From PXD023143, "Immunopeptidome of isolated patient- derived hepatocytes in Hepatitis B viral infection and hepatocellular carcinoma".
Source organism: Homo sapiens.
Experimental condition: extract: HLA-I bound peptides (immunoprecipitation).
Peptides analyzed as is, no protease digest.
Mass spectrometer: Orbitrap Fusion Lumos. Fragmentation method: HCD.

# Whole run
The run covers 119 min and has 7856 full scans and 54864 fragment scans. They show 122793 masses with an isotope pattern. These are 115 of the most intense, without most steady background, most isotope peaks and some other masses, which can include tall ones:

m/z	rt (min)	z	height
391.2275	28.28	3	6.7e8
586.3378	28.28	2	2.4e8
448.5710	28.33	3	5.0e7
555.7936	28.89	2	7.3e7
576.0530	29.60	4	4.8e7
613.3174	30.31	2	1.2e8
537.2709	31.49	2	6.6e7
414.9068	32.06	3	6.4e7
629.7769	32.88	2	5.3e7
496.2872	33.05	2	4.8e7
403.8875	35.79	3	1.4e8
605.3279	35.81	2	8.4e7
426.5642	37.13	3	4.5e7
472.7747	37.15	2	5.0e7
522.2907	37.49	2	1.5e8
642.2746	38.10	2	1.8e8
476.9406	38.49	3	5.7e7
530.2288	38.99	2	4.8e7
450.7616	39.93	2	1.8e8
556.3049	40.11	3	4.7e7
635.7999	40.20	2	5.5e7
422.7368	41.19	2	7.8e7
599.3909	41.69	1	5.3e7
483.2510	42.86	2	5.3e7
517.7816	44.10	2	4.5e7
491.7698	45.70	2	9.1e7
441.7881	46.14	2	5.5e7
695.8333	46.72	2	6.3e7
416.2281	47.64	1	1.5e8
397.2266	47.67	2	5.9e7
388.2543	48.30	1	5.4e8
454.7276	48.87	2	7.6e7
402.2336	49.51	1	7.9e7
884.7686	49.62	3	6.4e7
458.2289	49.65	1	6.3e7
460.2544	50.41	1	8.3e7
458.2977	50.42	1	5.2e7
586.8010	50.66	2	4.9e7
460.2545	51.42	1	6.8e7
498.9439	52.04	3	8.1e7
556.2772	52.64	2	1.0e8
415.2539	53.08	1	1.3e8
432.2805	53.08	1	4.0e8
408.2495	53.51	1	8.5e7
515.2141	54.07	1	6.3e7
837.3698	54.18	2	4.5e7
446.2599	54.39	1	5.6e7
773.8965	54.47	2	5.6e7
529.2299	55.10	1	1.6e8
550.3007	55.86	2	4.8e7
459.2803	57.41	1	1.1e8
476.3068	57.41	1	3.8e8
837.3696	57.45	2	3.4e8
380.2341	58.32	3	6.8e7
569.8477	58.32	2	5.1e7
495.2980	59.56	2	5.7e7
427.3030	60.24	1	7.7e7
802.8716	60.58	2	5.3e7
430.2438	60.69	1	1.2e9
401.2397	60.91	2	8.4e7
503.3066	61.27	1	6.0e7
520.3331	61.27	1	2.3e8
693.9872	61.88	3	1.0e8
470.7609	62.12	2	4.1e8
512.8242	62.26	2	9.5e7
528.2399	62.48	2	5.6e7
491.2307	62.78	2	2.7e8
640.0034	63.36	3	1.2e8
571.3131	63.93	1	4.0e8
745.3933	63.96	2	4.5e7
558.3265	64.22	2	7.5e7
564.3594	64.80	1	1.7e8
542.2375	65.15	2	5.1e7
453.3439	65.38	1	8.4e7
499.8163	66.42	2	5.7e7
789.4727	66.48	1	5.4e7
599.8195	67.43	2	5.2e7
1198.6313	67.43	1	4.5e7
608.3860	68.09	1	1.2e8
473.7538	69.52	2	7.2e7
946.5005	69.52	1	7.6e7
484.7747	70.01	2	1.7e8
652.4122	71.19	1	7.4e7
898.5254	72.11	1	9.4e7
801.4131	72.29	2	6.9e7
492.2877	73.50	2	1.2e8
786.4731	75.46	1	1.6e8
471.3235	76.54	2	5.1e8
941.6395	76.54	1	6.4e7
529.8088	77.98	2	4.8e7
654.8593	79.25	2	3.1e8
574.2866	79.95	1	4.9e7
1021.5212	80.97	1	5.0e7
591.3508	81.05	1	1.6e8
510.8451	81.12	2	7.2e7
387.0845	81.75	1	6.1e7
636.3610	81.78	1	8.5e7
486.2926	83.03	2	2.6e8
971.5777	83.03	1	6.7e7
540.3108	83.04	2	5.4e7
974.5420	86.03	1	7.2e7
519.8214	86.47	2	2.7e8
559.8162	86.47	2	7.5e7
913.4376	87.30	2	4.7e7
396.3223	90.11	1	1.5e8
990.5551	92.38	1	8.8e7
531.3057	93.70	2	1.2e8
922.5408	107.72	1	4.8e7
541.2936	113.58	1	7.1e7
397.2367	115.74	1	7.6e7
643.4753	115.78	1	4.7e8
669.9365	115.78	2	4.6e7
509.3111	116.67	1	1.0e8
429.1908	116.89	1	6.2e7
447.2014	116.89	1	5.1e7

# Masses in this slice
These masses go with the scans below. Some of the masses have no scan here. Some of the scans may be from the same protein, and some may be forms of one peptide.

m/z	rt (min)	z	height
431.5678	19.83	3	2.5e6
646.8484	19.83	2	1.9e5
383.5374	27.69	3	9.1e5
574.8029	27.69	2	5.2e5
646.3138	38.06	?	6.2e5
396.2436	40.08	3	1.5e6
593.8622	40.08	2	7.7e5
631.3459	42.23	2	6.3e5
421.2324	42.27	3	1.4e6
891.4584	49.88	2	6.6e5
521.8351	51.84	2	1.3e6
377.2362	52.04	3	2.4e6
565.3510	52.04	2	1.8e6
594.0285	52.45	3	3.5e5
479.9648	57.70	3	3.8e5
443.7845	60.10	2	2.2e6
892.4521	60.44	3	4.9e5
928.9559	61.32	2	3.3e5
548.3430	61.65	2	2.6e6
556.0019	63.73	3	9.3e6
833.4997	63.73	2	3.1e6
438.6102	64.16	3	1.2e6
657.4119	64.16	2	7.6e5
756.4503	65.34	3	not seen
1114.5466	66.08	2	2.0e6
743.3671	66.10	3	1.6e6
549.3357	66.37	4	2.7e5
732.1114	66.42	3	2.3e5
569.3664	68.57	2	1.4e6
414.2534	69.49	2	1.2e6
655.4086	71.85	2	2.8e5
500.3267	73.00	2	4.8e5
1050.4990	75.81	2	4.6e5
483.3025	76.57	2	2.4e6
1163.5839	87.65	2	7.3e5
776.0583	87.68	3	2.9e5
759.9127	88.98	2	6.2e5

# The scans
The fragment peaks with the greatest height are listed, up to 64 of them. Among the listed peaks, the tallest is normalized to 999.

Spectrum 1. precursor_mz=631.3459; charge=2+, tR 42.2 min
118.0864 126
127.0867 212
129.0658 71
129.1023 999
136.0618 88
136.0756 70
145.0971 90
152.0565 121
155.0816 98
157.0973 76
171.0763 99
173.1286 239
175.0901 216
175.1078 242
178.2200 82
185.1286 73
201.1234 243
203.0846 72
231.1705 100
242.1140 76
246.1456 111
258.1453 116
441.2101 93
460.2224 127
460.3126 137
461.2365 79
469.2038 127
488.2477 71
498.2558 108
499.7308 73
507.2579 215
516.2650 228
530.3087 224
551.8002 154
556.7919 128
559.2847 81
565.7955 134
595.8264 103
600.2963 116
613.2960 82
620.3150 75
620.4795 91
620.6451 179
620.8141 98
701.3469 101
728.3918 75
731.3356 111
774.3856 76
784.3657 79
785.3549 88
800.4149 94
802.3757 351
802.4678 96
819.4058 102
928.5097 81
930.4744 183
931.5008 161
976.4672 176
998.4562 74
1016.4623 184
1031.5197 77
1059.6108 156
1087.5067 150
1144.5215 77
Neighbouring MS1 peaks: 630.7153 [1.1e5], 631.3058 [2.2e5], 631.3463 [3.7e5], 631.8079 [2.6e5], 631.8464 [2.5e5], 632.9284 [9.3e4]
Candidates, best first:
- AMKEENVKTVL | firm
From: Carbamoyl-phosphate synthase [ammonia], mitochondrial (CPS1, P31327)
Fragment ions: {"231.1705": "y2+", "460.3126": "y4+", "802.4678": "y7+", "931.5008": "y8+", "1059.6108": "y9+", "530.3087": "y9++", "595.8264": "y10++", "203.0846": "b2+", "460.2224": "b4+", "802.3757": "b7+", "930.4744": "b8+", "1031.5197": "b9+", "516.2650": "b9++", "565.7955": "b10++", "784.3657": "b7-H2O+", "785.3549": "b7-NH3+", "507.2579": "b9-H2O++", "556.7919": "b10-H2O++", "175.0901": "a2+", "774.3856": "a7+"}

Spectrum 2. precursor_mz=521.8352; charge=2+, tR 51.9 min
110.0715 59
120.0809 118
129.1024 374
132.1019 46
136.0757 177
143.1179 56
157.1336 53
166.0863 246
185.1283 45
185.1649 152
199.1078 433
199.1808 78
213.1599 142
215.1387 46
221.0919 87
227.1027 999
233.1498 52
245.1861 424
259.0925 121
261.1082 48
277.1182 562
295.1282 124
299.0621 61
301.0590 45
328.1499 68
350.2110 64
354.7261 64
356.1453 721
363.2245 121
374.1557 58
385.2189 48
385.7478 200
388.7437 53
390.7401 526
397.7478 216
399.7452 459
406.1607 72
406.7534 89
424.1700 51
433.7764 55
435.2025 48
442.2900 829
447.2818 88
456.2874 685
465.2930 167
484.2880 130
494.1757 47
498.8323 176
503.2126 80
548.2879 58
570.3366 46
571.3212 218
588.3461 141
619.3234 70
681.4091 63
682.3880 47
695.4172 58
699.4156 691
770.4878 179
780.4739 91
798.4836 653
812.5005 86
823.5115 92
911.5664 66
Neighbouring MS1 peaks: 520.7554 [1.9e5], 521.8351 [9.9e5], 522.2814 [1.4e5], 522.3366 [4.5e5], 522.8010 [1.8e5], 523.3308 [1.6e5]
Candidates, best first:
- RVEVSKVLI | firm
From: Carbamoyl-phosphate synthase [ammonia], mitochondrial (CPS1, P31327)
Fragment ions: {"132.1019": "y1+", "245.1861": "y2+", "385.2189": "b3+", "484.2880": "b4+", "571.3212": "b5+", "699.4156": "b6+", "350.2110": "b6++", "798.4836": "b7+", "399.7452": "b7++", "911.5664": "b8+", "456.2874": "b8++", "681.4091": "b6-H2O+", "682.3880": "b6-NH3+", "780.4739": "b7-H2O+", "390.7401": "b7-H2O++", "447.2818": "b8-H2O++", "770.4878": "a7+"}

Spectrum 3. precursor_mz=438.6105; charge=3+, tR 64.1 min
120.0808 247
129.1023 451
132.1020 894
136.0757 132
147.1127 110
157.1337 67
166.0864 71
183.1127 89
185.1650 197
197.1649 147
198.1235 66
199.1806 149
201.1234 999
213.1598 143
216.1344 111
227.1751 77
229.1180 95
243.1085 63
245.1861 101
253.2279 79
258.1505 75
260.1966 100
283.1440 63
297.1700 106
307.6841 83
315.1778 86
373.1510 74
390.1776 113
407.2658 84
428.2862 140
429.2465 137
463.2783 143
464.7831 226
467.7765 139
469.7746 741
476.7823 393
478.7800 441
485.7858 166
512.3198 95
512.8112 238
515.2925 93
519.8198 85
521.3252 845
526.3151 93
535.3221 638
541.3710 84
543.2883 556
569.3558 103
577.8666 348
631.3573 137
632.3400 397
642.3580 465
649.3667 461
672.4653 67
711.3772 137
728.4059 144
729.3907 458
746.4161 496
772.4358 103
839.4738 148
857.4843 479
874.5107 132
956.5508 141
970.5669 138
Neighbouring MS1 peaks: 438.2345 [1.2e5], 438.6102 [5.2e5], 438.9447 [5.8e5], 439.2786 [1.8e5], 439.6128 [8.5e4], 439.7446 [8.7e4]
Relative to scan 2, the neutral mass is about 271.15 Da heavier. Recurring here: scan 2's y1+ and y2+. Moved by the same mass, divided by the ion's charge: scan 2's b7++ to 535.3221 (b10++ here).
Candidates, best first:
- ASRVEVSKVLIL | firm
From: Carbamoyl-phosphate synthase [ammonia], mitochondrial (CPS1, P31327)
Fragment ions: {"132.1020": "y1+", "245.1861": "y2+", "672.4653": "y6+", "315.1778": "b3+", "543.2883": "b5+", "642.3580": "b6+", "729.3907": "b7+", "857.4843": "b8+", "429.2465": "b8++", "956.5508": "b9+", "478.7800": "b9++", "535.3221": "b10++", "227.1751": "y2-H2O+", "297.1700": "b3-H2O+", "711.3772": "b7-H2O+", "839.4738": "b8-H2O+", "469.7746": "b9-H2O++", "526.3151": "b10-H2O++", "515.2925": "a5+", "428.2862": "internal-SKVL"}

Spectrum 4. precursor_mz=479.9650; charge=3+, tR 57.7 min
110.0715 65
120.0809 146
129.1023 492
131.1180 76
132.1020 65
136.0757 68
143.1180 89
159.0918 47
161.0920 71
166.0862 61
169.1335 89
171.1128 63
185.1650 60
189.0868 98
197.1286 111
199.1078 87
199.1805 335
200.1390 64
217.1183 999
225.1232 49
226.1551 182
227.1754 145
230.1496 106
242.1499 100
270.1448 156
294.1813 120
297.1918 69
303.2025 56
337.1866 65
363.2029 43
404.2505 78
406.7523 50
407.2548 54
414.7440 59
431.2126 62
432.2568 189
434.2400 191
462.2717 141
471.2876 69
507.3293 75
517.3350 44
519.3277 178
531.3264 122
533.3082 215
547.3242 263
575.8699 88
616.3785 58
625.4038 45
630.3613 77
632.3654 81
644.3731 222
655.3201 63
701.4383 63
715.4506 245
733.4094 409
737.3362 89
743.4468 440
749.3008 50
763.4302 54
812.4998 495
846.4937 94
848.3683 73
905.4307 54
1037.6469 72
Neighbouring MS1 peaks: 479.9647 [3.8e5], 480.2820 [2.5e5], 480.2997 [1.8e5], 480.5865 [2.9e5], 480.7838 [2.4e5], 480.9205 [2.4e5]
Candidates, best first:
- TSVLPKPALVASRV | firm
From: Carbamoyl-phosphate synthase [ammonia], mitochondrial (CPS1, P31327)
Fragment ions: {"432.2568": "y4+", "531.3264": "y5+", "715.4506": "y7+", "812.4998": "y8+", "406.7523": "y8++", "1037.6469": "y10+", "519.3277": "y10++", "575.8699": "y11++", "625.4038": "y12++", "189.0868": "b2+", "270.1448": "b3-H2O+", "161.0920": "a2+", "297.1918": "internal-KPA", "507.3293": "internal-PKPAL"}
Looks chimeric with: ILTDITKGV, charge 2, m/z 480.29; its peaks: b2+ 227.1754, y3+ 303.2025, y4+ 404.2505, y5+ 517.3350, y6+ 632.3654, y7+ 733.4094, y8+ 846.4937

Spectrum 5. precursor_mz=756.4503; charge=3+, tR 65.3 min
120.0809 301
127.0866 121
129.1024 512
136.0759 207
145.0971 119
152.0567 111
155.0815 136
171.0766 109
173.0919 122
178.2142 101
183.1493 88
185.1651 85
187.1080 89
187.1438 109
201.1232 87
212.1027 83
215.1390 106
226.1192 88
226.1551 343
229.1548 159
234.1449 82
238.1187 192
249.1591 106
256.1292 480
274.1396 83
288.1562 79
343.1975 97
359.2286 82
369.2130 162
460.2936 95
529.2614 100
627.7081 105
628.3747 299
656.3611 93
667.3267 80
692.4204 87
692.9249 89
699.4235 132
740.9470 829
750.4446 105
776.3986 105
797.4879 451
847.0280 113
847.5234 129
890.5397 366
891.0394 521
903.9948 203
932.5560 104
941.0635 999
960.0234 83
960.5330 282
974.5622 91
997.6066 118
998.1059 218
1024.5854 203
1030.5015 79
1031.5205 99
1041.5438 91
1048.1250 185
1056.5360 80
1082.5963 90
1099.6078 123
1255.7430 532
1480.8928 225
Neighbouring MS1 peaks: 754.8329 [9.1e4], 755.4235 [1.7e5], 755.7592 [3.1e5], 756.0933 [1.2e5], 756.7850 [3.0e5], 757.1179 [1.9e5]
Candidates, best first:
- ATTITSVLPKPALVASRVEVSK | firm
From: Carbamoyl-phosphate synthase [ammonia], mitochondrial (CPS1, P31327)
Fragment ions: {"234.1449": "y2+", "974.5622": "y9+", "1255.7430": "y12+", "628.3747": "y12++", "692.4204": "y13++", "1480.8928": "y14+", "740.9470": "y14++", "797.4879": "y15++", "847.0280": "y16++", "890.5397": "y17++", "941.0635": "y18++", "997.6066": "y19++", "1048.1250": "y20++", "173.0919": "b2+", "274.1396": "b3+", "129.1024": "y1-H2O+", "699.4235": "y6-H2O+", "932.5560": "y18-NH3++", "155.0815": "b2-H2O+", "256.1292": "b3-H2O+", "369.2130": "b4-H2O+", "656.3611": "b7-H2O+", "145.0971": "a2+", "750.4446": "precursor-H2O+++", "187.1080": "internal-SV", "187.1438": "internal-TI-CO", "215.1390": "internal-TI", "226.1551": "internal-PK", "288.1562": "internal-TSV", "692.9249": "y13++ iso1", "847.5234": "y16++ iso1", "891.0394": "y17++ iso1", "998.1059": "y19++ iso1"}

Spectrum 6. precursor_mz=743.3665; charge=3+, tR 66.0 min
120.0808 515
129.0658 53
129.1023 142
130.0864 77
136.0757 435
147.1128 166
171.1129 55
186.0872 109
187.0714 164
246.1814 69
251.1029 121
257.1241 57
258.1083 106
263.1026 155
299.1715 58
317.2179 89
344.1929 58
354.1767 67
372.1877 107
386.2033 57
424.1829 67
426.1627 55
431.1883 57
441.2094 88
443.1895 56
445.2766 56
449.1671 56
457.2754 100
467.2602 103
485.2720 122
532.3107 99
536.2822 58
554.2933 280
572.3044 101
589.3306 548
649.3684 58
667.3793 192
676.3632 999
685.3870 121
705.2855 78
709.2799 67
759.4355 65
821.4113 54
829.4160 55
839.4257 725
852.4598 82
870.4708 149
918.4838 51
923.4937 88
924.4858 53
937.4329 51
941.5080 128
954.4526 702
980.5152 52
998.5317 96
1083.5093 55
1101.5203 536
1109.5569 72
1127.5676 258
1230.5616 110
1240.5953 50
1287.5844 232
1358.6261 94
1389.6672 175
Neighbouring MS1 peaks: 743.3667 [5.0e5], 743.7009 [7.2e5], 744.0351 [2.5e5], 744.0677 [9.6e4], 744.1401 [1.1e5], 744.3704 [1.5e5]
Candidates, best first:
- LGSGGLSIGQAGEFDYSGSQAVK | firm
From: Carbamoyl-phosphate synthase [ammonia], mitochondrial (CPS1, P31327)
Fragment ions: {"147.1128": "y1+", "246.1814": "y2+", "317.2179": "y3+", "445.2766": "y4+", "532.3107": "y5+", "589.3306": "y6+", "676.3632": "y7+", "839.4257": "y8+", "954.4526": "y9+", "1101.5203": "y10+", "1230.5616": "y11+", "1287.5844": "y12+", "1358.6261": "y13+", "171.1129": "b2+", "372.1877": "b5+", "485.2720": "b6+", "572.3044": "b7+", "685.3870": "b8+", "870.4708": "b10+", "941.5080": "b11+", "998.5317": "b12+", "1127.5676": "b13+", "1389.6672": "b15+", "129.1023": "y1-H2O+", "130.0864": "y1-NH3+", "821.4113": "y8-H2O+", "937.4329": "y9-NH3+", "1083.5093": "y10-H2O+", "354.1767": "b5-H2O+", "467.2602": "b6-H2O+", "554.2933": "b7-H2O+", "667.3793": "b8-H2O+", "852.4598": "b10-H2O+", "923.4937": "b11-H2O+", "924.4858": "b11-NH3+", "980.5152": "b12-H2O+", "1109.5569": "b13-H2O+", "344.1929": "a5+", "457.2754": "a6+", "129.0658": "internal-AG", "186.0872": "internal-GQ", "187.0714": "internal-GE", "251.1029": "internal-YS", "257.1241": "internal-GQA", "258.1083": "internal-AGE", "263.1026": "internal-FD", "299.1715": "internal-IGQ", "386.2033": "internal-SIGQ", "426.1627": "internal-FDY", "449.1671": "internal-GEFD", "120.0808": "F immonium", "136.0757": "Y immonium"}

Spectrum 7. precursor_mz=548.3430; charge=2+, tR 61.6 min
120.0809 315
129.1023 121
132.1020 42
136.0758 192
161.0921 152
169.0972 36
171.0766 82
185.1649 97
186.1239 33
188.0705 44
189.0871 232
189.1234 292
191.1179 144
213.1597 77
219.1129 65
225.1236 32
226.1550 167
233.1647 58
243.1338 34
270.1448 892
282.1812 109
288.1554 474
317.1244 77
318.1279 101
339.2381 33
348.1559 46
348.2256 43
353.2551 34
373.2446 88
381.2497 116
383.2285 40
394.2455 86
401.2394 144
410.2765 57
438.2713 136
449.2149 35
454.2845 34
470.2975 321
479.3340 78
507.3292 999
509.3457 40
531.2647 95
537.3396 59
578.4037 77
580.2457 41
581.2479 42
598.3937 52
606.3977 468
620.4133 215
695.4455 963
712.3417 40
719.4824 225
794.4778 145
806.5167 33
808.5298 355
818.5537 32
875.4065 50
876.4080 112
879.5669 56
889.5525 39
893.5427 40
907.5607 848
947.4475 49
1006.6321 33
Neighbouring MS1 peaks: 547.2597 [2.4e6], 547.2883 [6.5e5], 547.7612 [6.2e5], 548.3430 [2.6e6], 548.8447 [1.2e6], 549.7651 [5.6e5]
Relative to scan 4, this peptide measures about 342.20 Da lighter. Recurring here: scan 4's b2+. Shifted by that mass, divided by the ion's charge: that scan's y5+ to 189.1234 (y2+ here), y7+ to 373.2446 (y4+ here), y8+ to 470.2975 (y5+ here), y10+ to 695.4455 (y7+ here), y10++ to 348.2256 (y7++ here).
Candidates, best first:
- TSVLPKPALVA | firm
From: Carbamoyl-phosphate synthase [ammonia], mitochondrial (CPS1, P31327)
Fragment ions: {"189.1234": "y2+", "373.2446": "y4+", "470.2975": "y5+", "598.3937": "y6+", "695.4455": "y7+", "348.2256": "y7++", "808.5298": "y8+", "189.0871": "b2+", "288.1554": "b3+", "401.2394": "b4+", "794.4778": "b8+", "907.5607": "b9+", "454.2845": "b9++", "1006.6321": "b10+", "171.0766": "b2-H2O+", "270.1448": "b3-H2O+", "383.2285": "b4-H2O+", "889.5525": "b9-H2O+", "161.0921": "a2+", "879.5669": "a9+", "169.0972": "internal-PA", "185.1649": "internal-VL-CO", "213.1597": "internal-VL", "226.1550": "internal-PK", "282.1812": "internal-PAL", "339.2381": "internal-LPK", "381.2497": "internal-PALV", "394.2455": "internal-PKPA", "410.2765": "internal-KPAL", "507.3292": "internal-PKPAL", "606.3977": "internal-PKPALV"}

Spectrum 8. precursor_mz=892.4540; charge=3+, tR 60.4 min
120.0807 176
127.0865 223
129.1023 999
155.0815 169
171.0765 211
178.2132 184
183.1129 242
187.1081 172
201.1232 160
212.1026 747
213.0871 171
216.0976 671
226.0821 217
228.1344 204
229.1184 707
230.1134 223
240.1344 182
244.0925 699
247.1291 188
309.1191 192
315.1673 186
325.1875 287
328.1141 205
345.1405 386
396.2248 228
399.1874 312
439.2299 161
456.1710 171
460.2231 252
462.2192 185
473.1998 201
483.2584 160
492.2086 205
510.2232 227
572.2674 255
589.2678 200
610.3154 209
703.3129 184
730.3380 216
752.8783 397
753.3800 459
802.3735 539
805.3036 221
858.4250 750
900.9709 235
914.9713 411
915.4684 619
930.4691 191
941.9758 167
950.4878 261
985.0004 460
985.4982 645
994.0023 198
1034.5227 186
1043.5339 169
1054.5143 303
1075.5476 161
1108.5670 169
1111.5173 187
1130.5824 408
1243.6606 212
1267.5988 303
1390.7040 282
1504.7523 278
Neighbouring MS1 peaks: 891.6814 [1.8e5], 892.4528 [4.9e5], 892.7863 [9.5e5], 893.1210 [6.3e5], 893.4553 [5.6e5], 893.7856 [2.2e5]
Against scan 1, this peptide measures about 1413.66 Da heavier. Shared peaks include that scan's b4+, b7+ and b8+.
Candidates, best first:
- AMKEENVKTVLM(+15.99)NPNIASVQTNEV | firm
From: Carbamoyl-phosphate synthase [ammonia], mitochondrial (CPS1, P31327)
Fragment ions: {"247.1291": "y2+", "462.2192": "y4+", "1108.5670": "y20++", "460.2231": "b4+", "589.2678": "b5+", "703.3129": "b6+", "802.3735": "b7+", "930.4691": "b8+", "1130.5824": "b10+", "1243.6606": "b11+", "1390.7040": "b12+", "1504.7523": "b13+", "752.8783": "b13++", "858.4250": "b15++", "914.9713": "b16++", "950.4878": "b17++", "994.0023": "b18++", "1043.5339": "b19++", "229.1184": "y2-H2O+", "572.2674": "y5-H2O+", "941.9758": "b17-NH3++", "985.0004": "b18-H2O++", "985.4982": "b18-NH3++", "1034.5227": "b19-H2O++", "183.1129": "internal-TV-H2O", "187.1081": "internal-SV", "201.1232": "internal-TV", "212.1026": "internal-NP", "216.0976": "internal-TN", "226.0821": "internal-EN-H2O", "228.1344": "internal-NI", "230.1134": "internal-QT", "244.0925": "internal-EN", "315.1673": "internal-SVQ", "325.1875": "internal-PNI", "345.1405": "internal-TNE", "396.2248": "internal-PNIA", "439.2299": "internal-NPNI", "473.1998": "internal-QTNE", "483.2584": "internal-PNIAS", "753.3800": "b13++ iso1", "915.4684": "b16++ iso1"}

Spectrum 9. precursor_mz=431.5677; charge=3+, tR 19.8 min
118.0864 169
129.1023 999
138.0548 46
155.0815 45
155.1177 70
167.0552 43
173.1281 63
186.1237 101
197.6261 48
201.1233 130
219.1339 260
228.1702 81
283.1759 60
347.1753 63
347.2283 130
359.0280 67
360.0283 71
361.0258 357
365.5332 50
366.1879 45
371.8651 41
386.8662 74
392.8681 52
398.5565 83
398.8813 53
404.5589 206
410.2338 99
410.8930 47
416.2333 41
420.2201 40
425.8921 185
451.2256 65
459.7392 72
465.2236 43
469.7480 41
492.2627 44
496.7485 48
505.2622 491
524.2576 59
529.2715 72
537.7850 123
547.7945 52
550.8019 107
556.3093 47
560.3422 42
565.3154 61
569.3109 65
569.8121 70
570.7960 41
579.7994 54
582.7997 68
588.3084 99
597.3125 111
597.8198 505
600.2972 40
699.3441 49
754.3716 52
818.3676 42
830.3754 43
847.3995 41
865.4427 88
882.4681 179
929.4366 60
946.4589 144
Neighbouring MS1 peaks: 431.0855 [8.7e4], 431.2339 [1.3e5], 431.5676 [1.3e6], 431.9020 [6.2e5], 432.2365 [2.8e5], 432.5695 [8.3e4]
Candidates, best first:
- KAM(+15.99)KEENVKTV | firm
From: Carbamoyl-phosphate synthase [ammonia], mitochondrial (CPS1, P31327)
Fragment ions: {"118.0864": "y1+", "219.1339": "y2+", "347.2283": "y3+", "560.3422": "y5+", "582.7997": "y10++", "347.1753": "b3+", "847.3995": "b7+", "946.4589": "b8+", "537.7850": "b9++", "588.3084": "b10++", "201.1233": "y2-H2O+", "550.8019": "y10-CH4SO++", "283.1759": "b3-CH4SO+", "830.3754": "b7-NH3+", "882.4681": "b8-CH4SO+", "929.4366": "b8-NH3+", "465.2236": "b8-NH3++", "529.2715": "b9-NH3++", "579.7994": "b10-NH3++", "410.2338": "precursor-CH4SO+++", "425.8921": "precursor-NH3+++"}

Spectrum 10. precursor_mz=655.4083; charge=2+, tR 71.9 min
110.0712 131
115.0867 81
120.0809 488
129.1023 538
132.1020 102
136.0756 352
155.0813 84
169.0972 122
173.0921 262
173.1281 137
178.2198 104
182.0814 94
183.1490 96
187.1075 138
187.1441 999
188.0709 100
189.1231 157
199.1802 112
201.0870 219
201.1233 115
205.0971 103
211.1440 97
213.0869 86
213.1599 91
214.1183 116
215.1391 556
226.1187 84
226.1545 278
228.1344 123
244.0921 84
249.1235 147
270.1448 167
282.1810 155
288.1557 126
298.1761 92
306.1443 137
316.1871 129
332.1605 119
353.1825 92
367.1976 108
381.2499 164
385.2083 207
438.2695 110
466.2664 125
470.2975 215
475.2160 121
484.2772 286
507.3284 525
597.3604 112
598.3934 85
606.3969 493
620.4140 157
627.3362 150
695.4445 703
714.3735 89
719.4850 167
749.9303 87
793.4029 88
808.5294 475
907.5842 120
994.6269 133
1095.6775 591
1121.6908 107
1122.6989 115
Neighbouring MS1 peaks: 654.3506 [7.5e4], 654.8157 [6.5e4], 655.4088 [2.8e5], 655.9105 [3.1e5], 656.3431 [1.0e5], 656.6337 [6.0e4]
Against scan 7, the neutral mass is about 214.13 Da heavier. Recurring here: that scan's y2+, y5+, y6+, y7+ and y8+. Moved by the same mass: that scan's b9+ to 1121.6908 (b11+ here).
Candidates, best first:
- TITSVLPKPALVA | firm
From: Carbamoyl-phosphate synthase [ammonia], mitochondrial (CPS1, P31327)
Fragment ions: {"189.1231": "y2+", "470.2975": "y5+", "598.3934": "y6+", "695.4445": "y7+", "808.5294": "y8+", "994.6269": "y10+", "1095.6775": "y11+", "215.1391": "b2+", "316.1871": "b3+", "1121.6908": "b11+", "298.1761": "b3-H2O+", "385.2083": "b4-H2O+", "484.2772": "b5-H2O+", "597.3604": "b6-H2O+", "187.1441": "a2+", "270.1448": "internal-TSV-H2O", "282.1810": "internal-PAL", "288.1557": "internal-TSV", "381.2499": "internal-PALV", "507.3284": "internal-PKPAL", "606.3969": "internal-PKPALV", "1122.6989": "b11+ iso1"}

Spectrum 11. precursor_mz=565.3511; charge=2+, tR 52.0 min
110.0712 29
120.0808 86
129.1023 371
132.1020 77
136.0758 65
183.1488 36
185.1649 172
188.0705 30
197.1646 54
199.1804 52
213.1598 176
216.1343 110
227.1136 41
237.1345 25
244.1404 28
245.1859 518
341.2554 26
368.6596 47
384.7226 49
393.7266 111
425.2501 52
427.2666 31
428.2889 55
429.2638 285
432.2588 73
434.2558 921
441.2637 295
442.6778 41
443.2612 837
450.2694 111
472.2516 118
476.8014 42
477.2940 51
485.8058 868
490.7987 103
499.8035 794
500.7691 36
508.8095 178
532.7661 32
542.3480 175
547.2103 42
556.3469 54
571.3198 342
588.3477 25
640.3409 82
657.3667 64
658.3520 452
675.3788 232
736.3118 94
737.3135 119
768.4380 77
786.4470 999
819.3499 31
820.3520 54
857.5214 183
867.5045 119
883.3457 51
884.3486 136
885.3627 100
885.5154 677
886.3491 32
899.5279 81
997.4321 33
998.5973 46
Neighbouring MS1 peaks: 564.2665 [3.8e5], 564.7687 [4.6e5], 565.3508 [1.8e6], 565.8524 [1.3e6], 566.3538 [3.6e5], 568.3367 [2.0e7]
Relative to scan 2, this peptide measures about 87.03 Da heavier. Recurring here: that scan's y1+ and y2+. Shifted by that mass, divided by the ion's charge: scan 2's b3+ to 472.2516 (b4+ here), b4+ to 571.3198 (b5+ here), b5+ to 658.3520 (b6+ here), b6+ to 786.4470 (b7+ here), b6++ to 393.7266 (b7++ here).
Candidates, best first:
- SRVEVSKVLI | firm
From: Carbamoyl-phosphate synthase [ammonia], mitochondrial (CPS1, P31327)
Fragment ions: {"132.1020": "y1+", "245.1859": "y2+", "244.1404": "b2+", "472.2516": "b4+", "571.3198": "b5+", "658.3520": "b6+", "786.4470": "b7+", "393.7266": "b7++", "885.5154": "b8+", "443.2612": "b8++", "998.5973": "b9+", "499.8035": "b9++", "227.1136": "b2-NH3+", "640.3409": "b6-H2O+", "768.4380": "b7-H2O+", "384.7226": "b7-H2O++", "867.5045": "b8-H2O+", "434.2558": "b8-H2O++", "490.7987": "b9-H2O++", "857.5214": "a8+", "556.3469": "precursor-H2O++", "185.1649": "internal-VL-CO", "213.1598": "internal-VL", "216.1343": "internal-SK", "341.2554": "internal-KVL", "428.2889": "internal-SKVL"}

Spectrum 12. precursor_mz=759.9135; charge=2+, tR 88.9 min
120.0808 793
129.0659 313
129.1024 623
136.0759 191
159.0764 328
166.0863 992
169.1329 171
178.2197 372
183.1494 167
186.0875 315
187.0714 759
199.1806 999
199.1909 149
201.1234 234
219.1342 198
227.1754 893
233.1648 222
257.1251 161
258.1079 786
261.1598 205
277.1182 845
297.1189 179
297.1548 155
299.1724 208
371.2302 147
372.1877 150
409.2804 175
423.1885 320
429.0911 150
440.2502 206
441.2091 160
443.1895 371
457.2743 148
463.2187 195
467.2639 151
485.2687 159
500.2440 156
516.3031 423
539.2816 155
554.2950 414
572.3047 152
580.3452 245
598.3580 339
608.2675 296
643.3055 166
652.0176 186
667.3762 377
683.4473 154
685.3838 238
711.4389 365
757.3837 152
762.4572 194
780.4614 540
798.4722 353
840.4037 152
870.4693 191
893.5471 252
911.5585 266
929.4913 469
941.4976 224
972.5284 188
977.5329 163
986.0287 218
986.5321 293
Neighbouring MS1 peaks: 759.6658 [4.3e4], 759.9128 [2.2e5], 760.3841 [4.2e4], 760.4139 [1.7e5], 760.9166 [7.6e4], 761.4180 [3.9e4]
Candidates, best first:
- LILGSGGLSIGQAGEF | good
From: Carbamoyl-phosphate synthase [ammonia], mitochondrial (CPS1, P31327) (or a close relative)
Fragment ions: {"166.0863": "y1+", "423.1885": "y4+", "608.2675": "y6+", "227.1754": "b2+", "598.3580": "b7+", "711.4389": "b8+", "798.4722": "b9+", "911.5585": "b10+", "277.1182": "y2-H2O+", "580.3452": "b7-H2O+", "780.4614": "b9-H2O+", "893.5471": "b10-H2O+", "199.1806": "a2+", "683.4473": "a8+", "257.1251": "internal-GQA", "258.1079": "internal-AGE", "299.1724": "internal-IGQ", "371.2302": "internal-ILGS", "120.0808": "F immonium"}

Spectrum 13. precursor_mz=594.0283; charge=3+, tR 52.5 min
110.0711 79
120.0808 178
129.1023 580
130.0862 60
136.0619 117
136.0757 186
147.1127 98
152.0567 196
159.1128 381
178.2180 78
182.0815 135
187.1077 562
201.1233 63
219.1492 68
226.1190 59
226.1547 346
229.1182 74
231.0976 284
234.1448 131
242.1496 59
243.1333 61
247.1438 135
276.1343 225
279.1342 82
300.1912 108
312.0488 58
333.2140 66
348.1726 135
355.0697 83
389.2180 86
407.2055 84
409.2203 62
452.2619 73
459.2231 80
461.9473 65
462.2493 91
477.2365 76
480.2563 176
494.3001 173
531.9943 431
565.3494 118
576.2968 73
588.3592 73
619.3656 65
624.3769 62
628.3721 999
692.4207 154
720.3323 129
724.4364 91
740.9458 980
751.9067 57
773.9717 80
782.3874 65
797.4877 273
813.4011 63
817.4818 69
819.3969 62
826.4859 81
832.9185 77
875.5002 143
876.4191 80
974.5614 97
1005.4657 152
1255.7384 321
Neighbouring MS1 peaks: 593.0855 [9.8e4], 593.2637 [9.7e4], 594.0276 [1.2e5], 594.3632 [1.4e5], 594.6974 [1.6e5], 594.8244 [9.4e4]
Compared with scan 5, this peptide measures about 487.27 Da lighter. Recurring here: scan 5's y2+, y9+, y12+, y12++, y13++, y14++ and y15++.
Candidates, best first:
- SVLPKPALVASRVEVSK | firm
From: Carbamoyl-phosphate synthase [ammonia], mitochondrial (CPS1, P31327)
Fragment ions: {"147.1127": "y1+", "234.1448": "y2+", "333.2140": "y3+", "875.5002": "y8+", "974.5614": "y9+", "1255.7384": "y12+", "628.3721": "y12++", "692.4207": "y13++", "740.9458": "y14++", "494.3001": "y14+++", "797.4877": "y15++", "531.9943": "y15+++", "187.1077": "b2+", "300.1912": "b3+", "724.4364": "b14++", "773.9717": "b15++", "817.4818": "b16++", "129.1023": "y1-H2O+", "130.0862": "y1-NH3+", "619.3656": "y12-H2O++", "159.1128": "a2+", "588.3592": "precursor-NH3+++", "201.1233": "internal-VE-CO", "226.1547": "internal-PK", "229.1182": "internal-VE"}

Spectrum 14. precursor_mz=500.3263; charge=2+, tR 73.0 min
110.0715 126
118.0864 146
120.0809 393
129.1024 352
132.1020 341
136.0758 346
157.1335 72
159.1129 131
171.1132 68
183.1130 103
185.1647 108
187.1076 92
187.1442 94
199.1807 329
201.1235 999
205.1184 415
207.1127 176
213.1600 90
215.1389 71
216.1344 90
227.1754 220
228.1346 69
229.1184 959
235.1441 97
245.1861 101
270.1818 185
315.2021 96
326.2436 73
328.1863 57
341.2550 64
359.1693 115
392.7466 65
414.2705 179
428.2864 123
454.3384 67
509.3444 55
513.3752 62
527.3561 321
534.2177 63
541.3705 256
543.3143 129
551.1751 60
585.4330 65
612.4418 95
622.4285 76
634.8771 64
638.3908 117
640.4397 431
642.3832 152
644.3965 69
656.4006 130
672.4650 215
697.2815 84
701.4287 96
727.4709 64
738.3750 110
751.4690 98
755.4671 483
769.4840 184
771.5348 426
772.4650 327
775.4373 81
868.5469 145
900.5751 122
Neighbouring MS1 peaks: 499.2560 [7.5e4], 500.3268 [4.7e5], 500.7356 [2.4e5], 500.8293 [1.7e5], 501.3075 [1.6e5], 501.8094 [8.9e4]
Relative to scan 3, the neutral mass is about 314.17 Da lighter. Shared peaks include scan 3's y1+, y2+ and y6+. Shifted by that mass: scan 3's b5+ to 229.1184 (b2+ here), b6+ to 328.1863 (b3+ here), b8+ to 543.3143 (b5+ here), b9+ to 642.3832 (b6+ here).
Candidates, best first:
- VEVSKVLIL | firm
From: Carbamoyl-phosphate synthase [ammonia], mitochondrial (CPS1, P31327)
Fragment ions: {"132.1020": "y1+", "245.1861": "y2+", "585.4330": "y5+", "672.4650": "y6+", "771.5348": "y7+", "900.5751": "y8+", "229.1184": "b2+", "328.1863": "b3+", "543.3143": "b5+", "642.3832": "b6+", "755.4671": "b7+", "868.5469": "b8+", "227.1754": "y2-H2O+", "201.1235": "a2+", "727.4709": "a7+", "315.2021": "internal-VSK", "326.2436": "internal-VLI", "341.2550": "internal-KVL", "414.2705": "internal-VSKV", "428.2864": "internal-SKVL", "454.3384": "internal-KVLI"}

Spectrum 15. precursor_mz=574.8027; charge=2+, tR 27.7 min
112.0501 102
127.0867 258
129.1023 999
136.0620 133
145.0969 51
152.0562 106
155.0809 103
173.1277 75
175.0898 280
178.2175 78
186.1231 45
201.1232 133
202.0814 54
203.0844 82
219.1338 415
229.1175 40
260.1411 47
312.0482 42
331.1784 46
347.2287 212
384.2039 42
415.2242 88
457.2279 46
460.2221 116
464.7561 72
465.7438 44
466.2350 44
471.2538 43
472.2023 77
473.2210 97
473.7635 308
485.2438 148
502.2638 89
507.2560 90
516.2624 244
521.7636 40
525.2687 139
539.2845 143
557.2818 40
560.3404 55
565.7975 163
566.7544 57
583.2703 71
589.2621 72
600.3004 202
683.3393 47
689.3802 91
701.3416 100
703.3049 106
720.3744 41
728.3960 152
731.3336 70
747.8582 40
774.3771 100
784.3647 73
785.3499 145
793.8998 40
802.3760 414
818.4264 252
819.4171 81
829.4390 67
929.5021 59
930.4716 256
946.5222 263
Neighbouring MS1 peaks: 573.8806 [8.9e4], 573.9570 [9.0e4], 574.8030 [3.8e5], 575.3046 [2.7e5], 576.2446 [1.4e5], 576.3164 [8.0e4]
Against scan 1, the neutral mass is about 113.09 Da lighter. Shared peaks include scan 1's b2+, b4+, b7+, b8+ and b9++. Moved by the same mass, divided by the ion's charge: that scan's y4+ to 347.2287 (y3+ here), y7+ to 689.3802 (y6+ here), y8+ to 818.4264 (y7+ here), y9+ to 946.5222 (y8+ here), y9++ to 473.7635 (y8++ here).
Candidates, best first:
- AMKEENVKTV | firm
From: Carbamoyl-phosphate synthase [ammonia], mitochondrial (CPS1, P31327)
Fragment ions: {"219.1338": "y2+", "347.2287": "y3+", "560.3404": "y5+", "689.3802": "y6+", "818.4264": "y7+", "946.5222": "y8+", "473.7635": "y8++", "539.2845": "y9++", "203.0844": "b2+", "331.1784": "b3+", "460.2221": "b4+", "589.2621": "b5+", "703.3049": "b6+", "802.3760": "b7+", "930.4716": "b8+", "465.7438": "b8++", "516.2624": "b9++", "201.1232": "y2-H2O+", "929.5021": "y8-NH3+", "464.7561": "y8-H2O++", "784.3647": "b7-H2O+", "785.3499": "b7-NH3+", "457.2279": "b8-NH3++", "507.2560": "b9-H2O++", "175.0898": "a2+", "774.3771": "a7+", "565.7975": "precursor-H2O++", "260.1411": "internal-MK", "471.2538": "internal-ENVK", "472.2023": "internal-EENV"}

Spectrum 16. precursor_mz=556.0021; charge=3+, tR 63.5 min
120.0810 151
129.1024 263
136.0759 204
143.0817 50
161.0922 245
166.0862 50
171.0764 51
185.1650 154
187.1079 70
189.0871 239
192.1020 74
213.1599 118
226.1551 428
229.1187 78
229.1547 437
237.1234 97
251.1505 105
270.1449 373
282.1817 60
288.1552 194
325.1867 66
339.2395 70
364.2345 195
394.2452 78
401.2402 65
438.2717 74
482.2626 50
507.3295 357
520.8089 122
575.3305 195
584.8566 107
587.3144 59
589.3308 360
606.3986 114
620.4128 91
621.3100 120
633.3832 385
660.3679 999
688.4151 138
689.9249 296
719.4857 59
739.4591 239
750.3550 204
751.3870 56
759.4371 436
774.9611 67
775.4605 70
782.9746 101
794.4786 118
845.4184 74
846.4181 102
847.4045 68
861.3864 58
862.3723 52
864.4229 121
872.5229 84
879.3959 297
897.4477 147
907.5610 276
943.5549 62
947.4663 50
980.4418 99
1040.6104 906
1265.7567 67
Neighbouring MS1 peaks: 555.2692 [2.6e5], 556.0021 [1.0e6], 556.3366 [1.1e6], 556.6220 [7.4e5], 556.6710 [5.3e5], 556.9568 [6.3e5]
Against scan 4, the neutral mass is about 228.11 Da heavier. The peaks in common include that scan's b2+. Shifted by that mass, divided by the ion's charge: scan 4's y4+ to 660.3679 (y6+ here), y5+ to 759.4371 (y7+ here), y7+ to 943.5549 (y9+ here), y8+ to 1040.6104 (y10+ here), y8++ to 520.8089 (y10++ here).
Candidates, best first:
- TSVLPKPALVASRVEV | firm
From: Carbamoyl-phosphate synthase [ammonia], mitochondrial (CPS1, P31327)
Fragment ions: {"589.3308": "y5+", "660.3679": "y6+", "759.4371": "y7+", "872.5229": "y8+", "943.5549": "y9+", "1040.6104": "y10+", "520.8089": "y10++", "584.8566": "y11++", "1265.7567": "y12+", "633.3832": "y12++", "689.9249": "y13++", "739.4591": "y14++", "782.9746": "y15++", "189.0871": "b2+", "288.1552": "b3+", "401.2402": "b4+", "794.4786": "b8+", "907.5610": "b9+", "774.9611": "b15++", "229.1187": "y2-H2O+", "171.0764": "b2-H2O+", "270.1449": "b3-H2O+", "161.0922": "a2+", "185.1650": "internal-VL-CO", "187.1079": "internal-SV", "213.1599": "internal-VL", "226.1551": "internal-PK", "282.1817": "internal-PAL", "339.2395": "internal-LPK", "394.2452": "internal-PKPA", "507.3295": "internal-PKPAL", "606.3986": "internal-PKPALV", "775.4605": "b15++ iso1"}

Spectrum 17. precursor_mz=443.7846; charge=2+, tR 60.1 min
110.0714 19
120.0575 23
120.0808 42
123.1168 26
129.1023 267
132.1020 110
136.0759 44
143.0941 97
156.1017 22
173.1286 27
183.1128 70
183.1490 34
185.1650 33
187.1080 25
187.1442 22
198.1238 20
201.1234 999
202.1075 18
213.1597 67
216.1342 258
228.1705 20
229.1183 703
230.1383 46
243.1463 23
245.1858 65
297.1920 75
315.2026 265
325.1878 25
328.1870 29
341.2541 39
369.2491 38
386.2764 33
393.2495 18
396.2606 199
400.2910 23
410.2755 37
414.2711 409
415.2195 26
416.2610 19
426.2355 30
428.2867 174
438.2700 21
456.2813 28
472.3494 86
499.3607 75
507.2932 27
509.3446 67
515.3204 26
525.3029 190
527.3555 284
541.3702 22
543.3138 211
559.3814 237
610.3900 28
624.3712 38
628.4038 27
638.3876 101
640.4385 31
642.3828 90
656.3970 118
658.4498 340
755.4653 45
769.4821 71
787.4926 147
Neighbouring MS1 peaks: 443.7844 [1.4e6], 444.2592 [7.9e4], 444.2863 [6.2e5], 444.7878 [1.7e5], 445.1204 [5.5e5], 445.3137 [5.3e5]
Against scan 14, this peptide measures about 113.08 Da lighter. The peaks in common include that scan's b2+, b3+, b5+, b6+, b7+, y1+ and y2+. Moved by the same mass: that scan's y5+ to 472.3494 (y4+ here), y6+ to 559.3814 (y5+ here), y7+ to 658.4498 (y6+ here), y8+ to 787.4926 (y7+ here).
Candidates, best first:
- VEVSKVLI | firm
From: Carbamoyl-phosphate synthase [ammonia], mitochondrial (CPS1, P31327)
Fragment ions: {"132.1020": "y1+", "245.1858": "y2+", "472.3494": "y4+", "559.3814": "y5+", "658.4498": "y6+", "787.4926": "y7+", "229.1183": "b2+", "328.1870": "b3+", "415.2195": "b4+", "543.3138": "b5+", "642.3828": "b6+", "755.4653": "b7+", "541.3702": "y5-H2O+", "640.4385": "y6-H2O+", "769.4821": "y7-H2O+", "525.3029": "b5-H2O+", "624.3712": "b6-H2O+", "201.1234": "a2+", "515.3204": "a5+", "185.1650": "internal-VL-CO", "187.1080": "internal-VS", "198.1238": "internal-SK-H2O", "213.1597": "internal-VL", "216.1342": "internal-SK", "228.1705": "internal-KV", "297.1920": "internal-VSK-H2O", "315.2026": "internal-VSK", "341.2541": "internal-KVL", "414.2711": "internal-VSKV", "428.2867": "internal-SKVL"}

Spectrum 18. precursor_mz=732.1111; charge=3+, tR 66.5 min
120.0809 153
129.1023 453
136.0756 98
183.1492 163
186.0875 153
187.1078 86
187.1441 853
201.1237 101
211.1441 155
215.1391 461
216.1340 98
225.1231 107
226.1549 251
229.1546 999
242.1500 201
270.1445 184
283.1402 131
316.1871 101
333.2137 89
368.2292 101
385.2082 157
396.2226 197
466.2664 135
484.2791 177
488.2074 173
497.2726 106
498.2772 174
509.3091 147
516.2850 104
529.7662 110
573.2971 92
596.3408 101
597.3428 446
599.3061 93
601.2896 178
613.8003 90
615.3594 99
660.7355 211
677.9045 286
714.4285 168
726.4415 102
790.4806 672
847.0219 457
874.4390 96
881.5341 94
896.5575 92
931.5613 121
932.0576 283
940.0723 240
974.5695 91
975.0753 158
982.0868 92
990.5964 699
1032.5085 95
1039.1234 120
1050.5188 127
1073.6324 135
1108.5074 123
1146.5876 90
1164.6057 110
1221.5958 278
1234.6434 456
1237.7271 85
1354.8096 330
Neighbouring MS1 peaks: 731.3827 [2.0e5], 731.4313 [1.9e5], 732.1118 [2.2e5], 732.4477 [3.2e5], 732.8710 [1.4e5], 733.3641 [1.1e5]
Against scan 10, the neutral mass is about 884.51 Da heavier. Shared peaks include scan 10's b2+ and b3+. Moved by the same mass: scan 10's y2+ to 1073.6324 (y10+ here), y5+ to 1354.8096 (y13+ here).
Candidates, best first:
- TITSVLPKPALVASRVEVSKV | firm
From: Carbamoyl-phosphate synthase [ammonia], mitochondrial (CPS1, P31327)
Fragment ions: {"333.2137": "y3+", "974.5695": "y9+", "1073.6324": "y10+", "1354.8096": "y13+", "677.9045": "y13++", "790.4806": "y15++", "847.0219": "y16++", "896.5575": "y17++", "940.0723": "y18++", "990.5964": "y19++", "660.7355": "y19+++", "215.1391": "b2+", "316.1871": "b3+", "931.5613": "b18++", "975.0753": "b19++", "1039.1234": "b20++", "229.1546": "y2-NH3+", "982.0868": "y19-NH3++", "385.2082": "b4-H2O+", "484.2791": "b5-H2O+", "187.1441": "a2+", "726.4415": "precursor-NH3+++", "183.1492": "internal-LP-CO", "187.1078": "internal-SV", "211.1441": "internal-LP", "216.1340": "internal-SK", "226.1549": "internal-PK"}

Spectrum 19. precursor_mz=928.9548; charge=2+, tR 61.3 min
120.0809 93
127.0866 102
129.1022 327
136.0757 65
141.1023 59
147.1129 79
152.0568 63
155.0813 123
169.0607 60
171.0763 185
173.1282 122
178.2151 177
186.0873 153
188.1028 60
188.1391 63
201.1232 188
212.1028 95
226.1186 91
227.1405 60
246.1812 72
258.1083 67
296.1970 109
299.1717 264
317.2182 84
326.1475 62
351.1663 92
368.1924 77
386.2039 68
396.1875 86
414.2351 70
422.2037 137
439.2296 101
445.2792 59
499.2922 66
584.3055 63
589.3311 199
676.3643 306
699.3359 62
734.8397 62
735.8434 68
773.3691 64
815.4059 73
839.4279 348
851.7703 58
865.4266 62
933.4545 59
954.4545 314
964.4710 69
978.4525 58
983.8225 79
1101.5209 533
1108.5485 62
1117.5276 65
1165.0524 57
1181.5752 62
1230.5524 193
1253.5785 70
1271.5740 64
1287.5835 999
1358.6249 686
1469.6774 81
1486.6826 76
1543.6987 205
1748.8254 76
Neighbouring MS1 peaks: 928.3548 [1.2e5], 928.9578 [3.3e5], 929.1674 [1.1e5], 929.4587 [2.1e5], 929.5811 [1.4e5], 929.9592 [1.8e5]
Compared with scan 6, the neutral mass is about 371.18 Da lighter. Shared peaks include scan 6's y6+, y7+, y8+, y9+, y10+, y11+, y12+ and y13+. Moved by the same mass: scan 6's b7+ to 201.1232 (b2+ here), b10+ to 499.2922 (b5+ here).
Candidates, best first:
- LSIGQAGEFDYSGSQAVK | firm
From: Carbamoyl-phosphate synthase [ammonia], mitochondrial (CPS1, P31327)
Fragment ions: {"147.1129": "y1+", "246.1812": "y2+", "317.2182": "y3+", "445.2792": "y4+", "589.3311": "y6+", "676.3643": "y7+", "839.4279": "y8+", "954.4545": "y9+", "1101.5209": "y10+", "1230.5524": "y11+", "1287.5835": "y12+", "1358.6249": "y13+", "1486.6826": "y14+", "1543.6987": "y15+", "201.1232": "b2+", "499.2922": "b5+", "129.1022": "y1-H2O+", "734.8397": "y14-H2O++", "296.1970": "b3-H2O+", "173.1282": "a2+", "186.0873": "internal-GQ", "258.1083": "internal-AGE", "299.1717": "internal-IGQ", "386.2039": "internal-SIGQ", "120.0809": "F immonium", "136.0757": "Y immonium"}

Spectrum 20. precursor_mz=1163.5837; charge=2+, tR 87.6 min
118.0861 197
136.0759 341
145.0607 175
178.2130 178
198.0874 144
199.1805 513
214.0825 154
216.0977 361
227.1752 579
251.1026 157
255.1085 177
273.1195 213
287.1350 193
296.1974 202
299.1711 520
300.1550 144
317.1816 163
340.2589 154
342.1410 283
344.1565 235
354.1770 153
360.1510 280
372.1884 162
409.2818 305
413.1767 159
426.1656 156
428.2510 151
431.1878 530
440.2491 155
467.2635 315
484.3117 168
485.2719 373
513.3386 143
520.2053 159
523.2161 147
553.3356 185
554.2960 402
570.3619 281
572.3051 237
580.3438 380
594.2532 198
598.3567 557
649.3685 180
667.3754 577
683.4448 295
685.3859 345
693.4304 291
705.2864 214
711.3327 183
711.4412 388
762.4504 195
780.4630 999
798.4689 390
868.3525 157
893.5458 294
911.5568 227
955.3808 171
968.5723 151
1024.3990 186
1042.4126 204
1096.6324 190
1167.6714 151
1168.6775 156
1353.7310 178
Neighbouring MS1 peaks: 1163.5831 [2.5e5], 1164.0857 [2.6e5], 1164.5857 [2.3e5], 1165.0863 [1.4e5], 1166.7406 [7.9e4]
Relative to scan 12, this peptide measures about 807.34 Da heavier. Recurring here: that scan's b2+, b7+, b8+, b9+ and b10+.
Candidates, best first:
- LILGSGGLSIGQAGEFDYSGSQAV | firm
From: Carbamoyl-phosphate synthase [ammonia], mitochondrial (CPS1, P31327)
Fragment ions: {"118.0861": "y1+", "317.1816": "y3+", "711.3327": "y7+", "227.1752": "b2+", "340.2589": "b3+", "484.3117": "b5+", "598.3567": "b7+", "711.4412": "b8+", "798.4689": "b9+", "911.5568": "b10+", "968.5723": "b11+", "1096.6324": "b12+", "1167.6714": "b13+", "1353.7310": "b15+", "299.1711": "y3-H2O+", "300.1550": "y3-NH3+", "580.3438": "b7-H2O+", "693.4304": "b8-H2O+", "780.4630": "b9-H2O+", "893.5458": "b10-H2O+", "199.1805": "a2+", "570.3619": "a7+", "683.4448": "a8+", "255.1085": "internal-GSQ-H2O", "273.1195": "internal-GSQ", "287.1350": "internal-SQA", "344.1565": "internal-GSQA", "360.1510": "internal-SGSQ", "426.1656": "internal-FDY", "136.0759": "Y immonium", "1168.6775": "b13+ iso1"}

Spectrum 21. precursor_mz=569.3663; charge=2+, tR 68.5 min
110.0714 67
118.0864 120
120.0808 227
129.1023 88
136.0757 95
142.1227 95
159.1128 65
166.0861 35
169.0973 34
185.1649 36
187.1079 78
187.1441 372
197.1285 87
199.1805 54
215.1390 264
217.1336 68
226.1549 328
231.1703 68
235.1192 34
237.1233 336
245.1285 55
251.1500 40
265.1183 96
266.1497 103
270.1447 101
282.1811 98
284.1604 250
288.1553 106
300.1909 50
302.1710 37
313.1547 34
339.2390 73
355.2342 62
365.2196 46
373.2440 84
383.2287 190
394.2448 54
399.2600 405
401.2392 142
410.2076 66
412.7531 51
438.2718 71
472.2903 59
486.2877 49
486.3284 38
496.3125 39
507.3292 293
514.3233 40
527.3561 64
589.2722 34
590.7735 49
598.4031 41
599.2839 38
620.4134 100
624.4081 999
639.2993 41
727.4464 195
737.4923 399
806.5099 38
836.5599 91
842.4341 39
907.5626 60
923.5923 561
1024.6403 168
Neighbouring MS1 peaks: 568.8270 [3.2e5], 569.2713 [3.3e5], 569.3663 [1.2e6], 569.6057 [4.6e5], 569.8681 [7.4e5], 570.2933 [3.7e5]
Candidates, best first:
- ITSVLPKPALV | firm
From: Carbamoyl-phosphate synthase [ammonia], mitochondrial (CPS1, P31327)
Fragment ions: {"118.0864": "y1+", "231.1703": "y2+", "399.2600": "y4+", "527.3561": "y5+", "624.4081": "y6+", "737.4923": "y7+", "836.5599": "y8+", "923.5923": "y9+", "1024.6403": "y10+", "215.1390": "b2+", "302.1710": "b3+", "401.2392": "b4+", "514.3233": "b5+", "907.5626": "b9+", "197.1285": "b2-H2O+", "284.1604": "b3-H2O+", "383.2287": "b4-H2O+", "496.3125": "b5-H2O+", "187.1441": "a2+", "373.2440": "a4+", "486.3284": "a5+", "159.1128": "internal-SV-CO", "169.0973": "internal-PA", "187.1079": "internal-SV", "226.1549": "internal-PK", "270.1447": "internal-TSV-H2O", "282.1811": "internal-PAL", "288.1553": "internal-TSV", "300.1909": "internal-SVL", "339.2390": "internal-LPK", "394.2448": "internal-PKPA", "507.3292": "internal-PKPAL"}

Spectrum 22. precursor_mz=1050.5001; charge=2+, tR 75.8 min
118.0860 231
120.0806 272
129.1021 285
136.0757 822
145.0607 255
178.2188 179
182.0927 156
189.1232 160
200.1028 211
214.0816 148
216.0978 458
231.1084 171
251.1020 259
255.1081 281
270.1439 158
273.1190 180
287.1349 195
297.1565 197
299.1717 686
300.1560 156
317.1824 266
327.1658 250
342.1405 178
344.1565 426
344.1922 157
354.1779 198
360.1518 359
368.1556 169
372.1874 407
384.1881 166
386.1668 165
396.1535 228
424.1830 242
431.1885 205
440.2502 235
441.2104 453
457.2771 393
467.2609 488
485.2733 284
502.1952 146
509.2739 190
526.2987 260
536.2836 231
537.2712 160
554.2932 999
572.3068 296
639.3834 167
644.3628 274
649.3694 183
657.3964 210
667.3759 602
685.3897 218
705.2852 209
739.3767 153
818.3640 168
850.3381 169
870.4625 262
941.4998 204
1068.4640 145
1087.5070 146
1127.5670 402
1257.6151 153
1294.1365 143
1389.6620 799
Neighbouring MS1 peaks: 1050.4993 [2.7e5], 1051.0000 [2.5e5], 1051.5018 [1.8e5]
Compared with scan 6, the neutral mass is about 128.09 Da lighter. Recurring here: that scan's b5+, b6+, b7+, b8+, b10+, b11+, b13+ and b15+. Shifted by that mass: scan 6's y2+ to 118.0860 (y1+ here), y3+ to 189.1232 (y2+ here), y4+ to 317.1824 (y3+ here).
Candidates, best first:
- LGSGGLSIGQAGEFDYSGSQAV | firm
From: Carbamoyl-phosphate synthase [ammonia], mitochondrial (CPS1, P31327)
Fragment ions: {"118.0860": "y1+", "189.1232": "y2+", "317.1824": "y3+", "372.1874": "b5+", "485.2733": "b6+", "572.3068": "b7+", "685.3897": "b8+", "870.4625": "b10+", "941.4998": "b11+", "1127.5670": "b13+", "1389.6620": "b15+", "299.1717": "y3-H2O+", "300.1560": "y3-NH3+", "297.1565": "b4-H2O+", "354.1779": "b5-H2O+", "467.2609": "b6-H2O+", "554.2932": "b7-H2O+", "667.3759": "b8-H2O+", "1257.6151": "b14-NH3+", "344.1922": "a5+", "457.2771": "a6+", "657.3964": "a8+", "145.0607": "internal-GS", "200.1028": "internal-QA", "216.0978": "internal-SQ", "251.1020": "internal-YS", "255.1081": "internal-GSQ-H2O", "273.1190": "internal-GSQ", "287.1349": "internal-SQA", "344.1565": "internal-GSQA", "360.1518": "internal-SGSQ", "386.1668": "internal-QAGE", "120.0806": "F immonium", "136.0757": "Y immonium"}

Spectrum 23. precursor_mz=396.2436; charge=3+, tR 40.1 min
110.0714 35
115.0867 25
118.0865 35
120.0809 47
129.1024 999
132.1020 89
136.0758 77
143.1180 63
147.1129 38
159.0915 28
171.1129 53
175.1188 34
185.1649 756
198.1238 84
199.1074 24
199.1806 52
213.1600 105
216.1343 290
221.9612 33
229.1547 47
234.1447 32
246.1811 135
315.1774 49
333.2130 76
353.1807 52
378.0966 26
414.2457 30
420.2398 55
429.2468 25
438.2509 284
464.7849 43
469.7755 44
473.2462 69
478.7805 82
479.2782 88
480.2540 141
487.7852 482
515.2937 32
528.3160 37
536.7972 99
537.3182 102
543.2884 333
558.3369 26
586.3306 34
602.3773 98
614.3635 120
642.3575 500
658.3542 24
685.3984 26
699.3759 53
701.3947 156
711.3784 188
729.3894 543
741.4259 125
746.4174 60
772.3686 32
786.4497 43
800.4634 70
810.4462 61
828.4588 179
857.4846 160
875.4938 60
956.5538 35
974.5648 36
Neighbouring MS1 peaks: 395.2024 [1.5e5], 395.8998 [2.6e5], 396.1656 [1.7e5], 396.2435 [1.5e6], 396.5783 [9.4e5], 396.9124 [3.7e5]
Candidates, best first:
- LVASRVEVSKV | good
From: Carbamoyl-phosphate synthase [ammonia], mitochondrial (CPS1, P31327)
Fragment ions: {"118.0865": "y1+", "246.1811": "y2+", "333.2130": "y3+", "974.5648": "y9+", "487.7852": "y9++", "537.3182": "y10++", "213.1600": "b2+", "229.1547": "y2-NH3+", "956.5538": "y9-H2O+", "478.7805": "y9-H2O++", "528.3160": "y10-H2O++", "185.1649": "a2+", "315.1774": "internal-ASR", "414.2457": "internal-VASR", "479.2782": "y9-H2O++ iso1"}

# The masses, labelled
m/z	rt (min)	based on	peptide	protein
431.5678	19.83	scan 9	KAM(+15.99)KEENVKTV	CPS1
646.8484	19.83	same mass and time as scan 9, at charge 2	KAM(+15.99)KEENVKTV	CPS1
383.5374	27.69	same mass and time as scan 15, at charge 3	AMKEENVKTV	CPS1
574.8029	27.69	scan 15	AMKEENVKTV	CPS1
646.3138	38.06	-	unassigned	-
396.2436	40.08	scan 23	LVASRVEVSKV	CPS1
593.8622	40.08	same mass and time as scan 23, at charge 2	LVASRVEVSKV	CPS1
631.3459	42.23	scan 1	AMKEENVKTVL	CPS1
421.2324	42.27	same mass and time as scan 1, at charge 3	AMKEENVKTVL	CPS1
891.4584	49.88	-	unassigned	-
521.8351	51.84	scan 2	RVEVSKVLI	CPS1
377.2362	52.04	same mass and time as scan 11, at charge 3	SRVEVSKVLI	CPS1
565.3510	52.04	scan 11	SRVEVSKVLI	CPS1
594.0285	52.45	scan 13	SVLPKPALVASRVEVSK	CPS1
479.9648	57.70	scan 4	TSVLPKPALVASRV	CPS1
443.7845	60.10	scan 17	VEVSKVLI	CPS1
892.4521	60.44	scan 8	AMKEENVKTVLM(+15.99)NPNIASVQTNEV	CPS1
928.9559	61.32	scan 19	LSIGQAGEFDYSGSQAVK	CPS1
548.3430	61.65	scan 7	TSVLPKPALVA	CPS1
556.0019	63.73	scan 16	TSVLPKPALVASRVEV	CPS1
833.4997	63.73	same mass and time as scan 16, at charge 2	TSVLPKPALVASRVEV	CPS1
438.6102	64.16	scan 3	ASRVEVSKVLIL	CPS1
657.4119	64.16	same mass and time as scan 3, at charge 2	ASRVEVSKVLIL	CPS1
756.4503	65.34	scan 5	ATTITSVLPKPALVASRVEVSK	CPS1
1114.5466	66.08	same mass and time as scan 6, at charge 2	LGSGGLSIGQAGEFDYSGSQAVK	CPS1
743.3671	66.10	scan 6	LGSGGLSIGQAGEFDYSGSQAVK	CPS1
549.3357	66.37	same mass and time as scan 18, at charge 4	TITSVLPKPALVASRVEVSKV	CPS1
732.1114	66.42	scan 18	TITSVLPKPALVASRVEVSKV	CPS1
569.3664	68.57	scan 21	ITSVLPKPALV	CPS1
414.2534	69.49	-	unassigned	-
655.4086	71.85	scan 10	TITSVLPKPALVA	CPS1
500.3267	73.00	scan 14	VEVSKVLIL	CPS1
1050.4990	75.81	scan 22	LGSGGLSIGQAGEFDYSGSQAV	CPS1
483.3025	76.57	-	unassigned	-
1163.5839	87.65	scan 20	LILGSGGLSIGQAGEFDYSGSQAV	CPS1
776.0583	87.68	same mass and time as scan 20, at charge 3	LILGSGGLSIGQAGEFDYSGSQAV	CPS1
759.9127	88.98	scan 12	LILGSGGLSIGQAGEF	CPS1 (or a close relative)

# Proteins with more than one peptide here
- Scans 1, 2, 3, 4, 5, 6, 7, 8, 9, 10, 11, 12, 13, 14, 15, 16, 17, 18, 19, 20, 21, 22 and 23: 23 peptides of Carbamoyl-phosphate synthase [ammonia], mitochondrial (CPS1, P31327). These scans cover residues 403-474 of its 1500 residues. 1 of the peptides could also come from a close relative.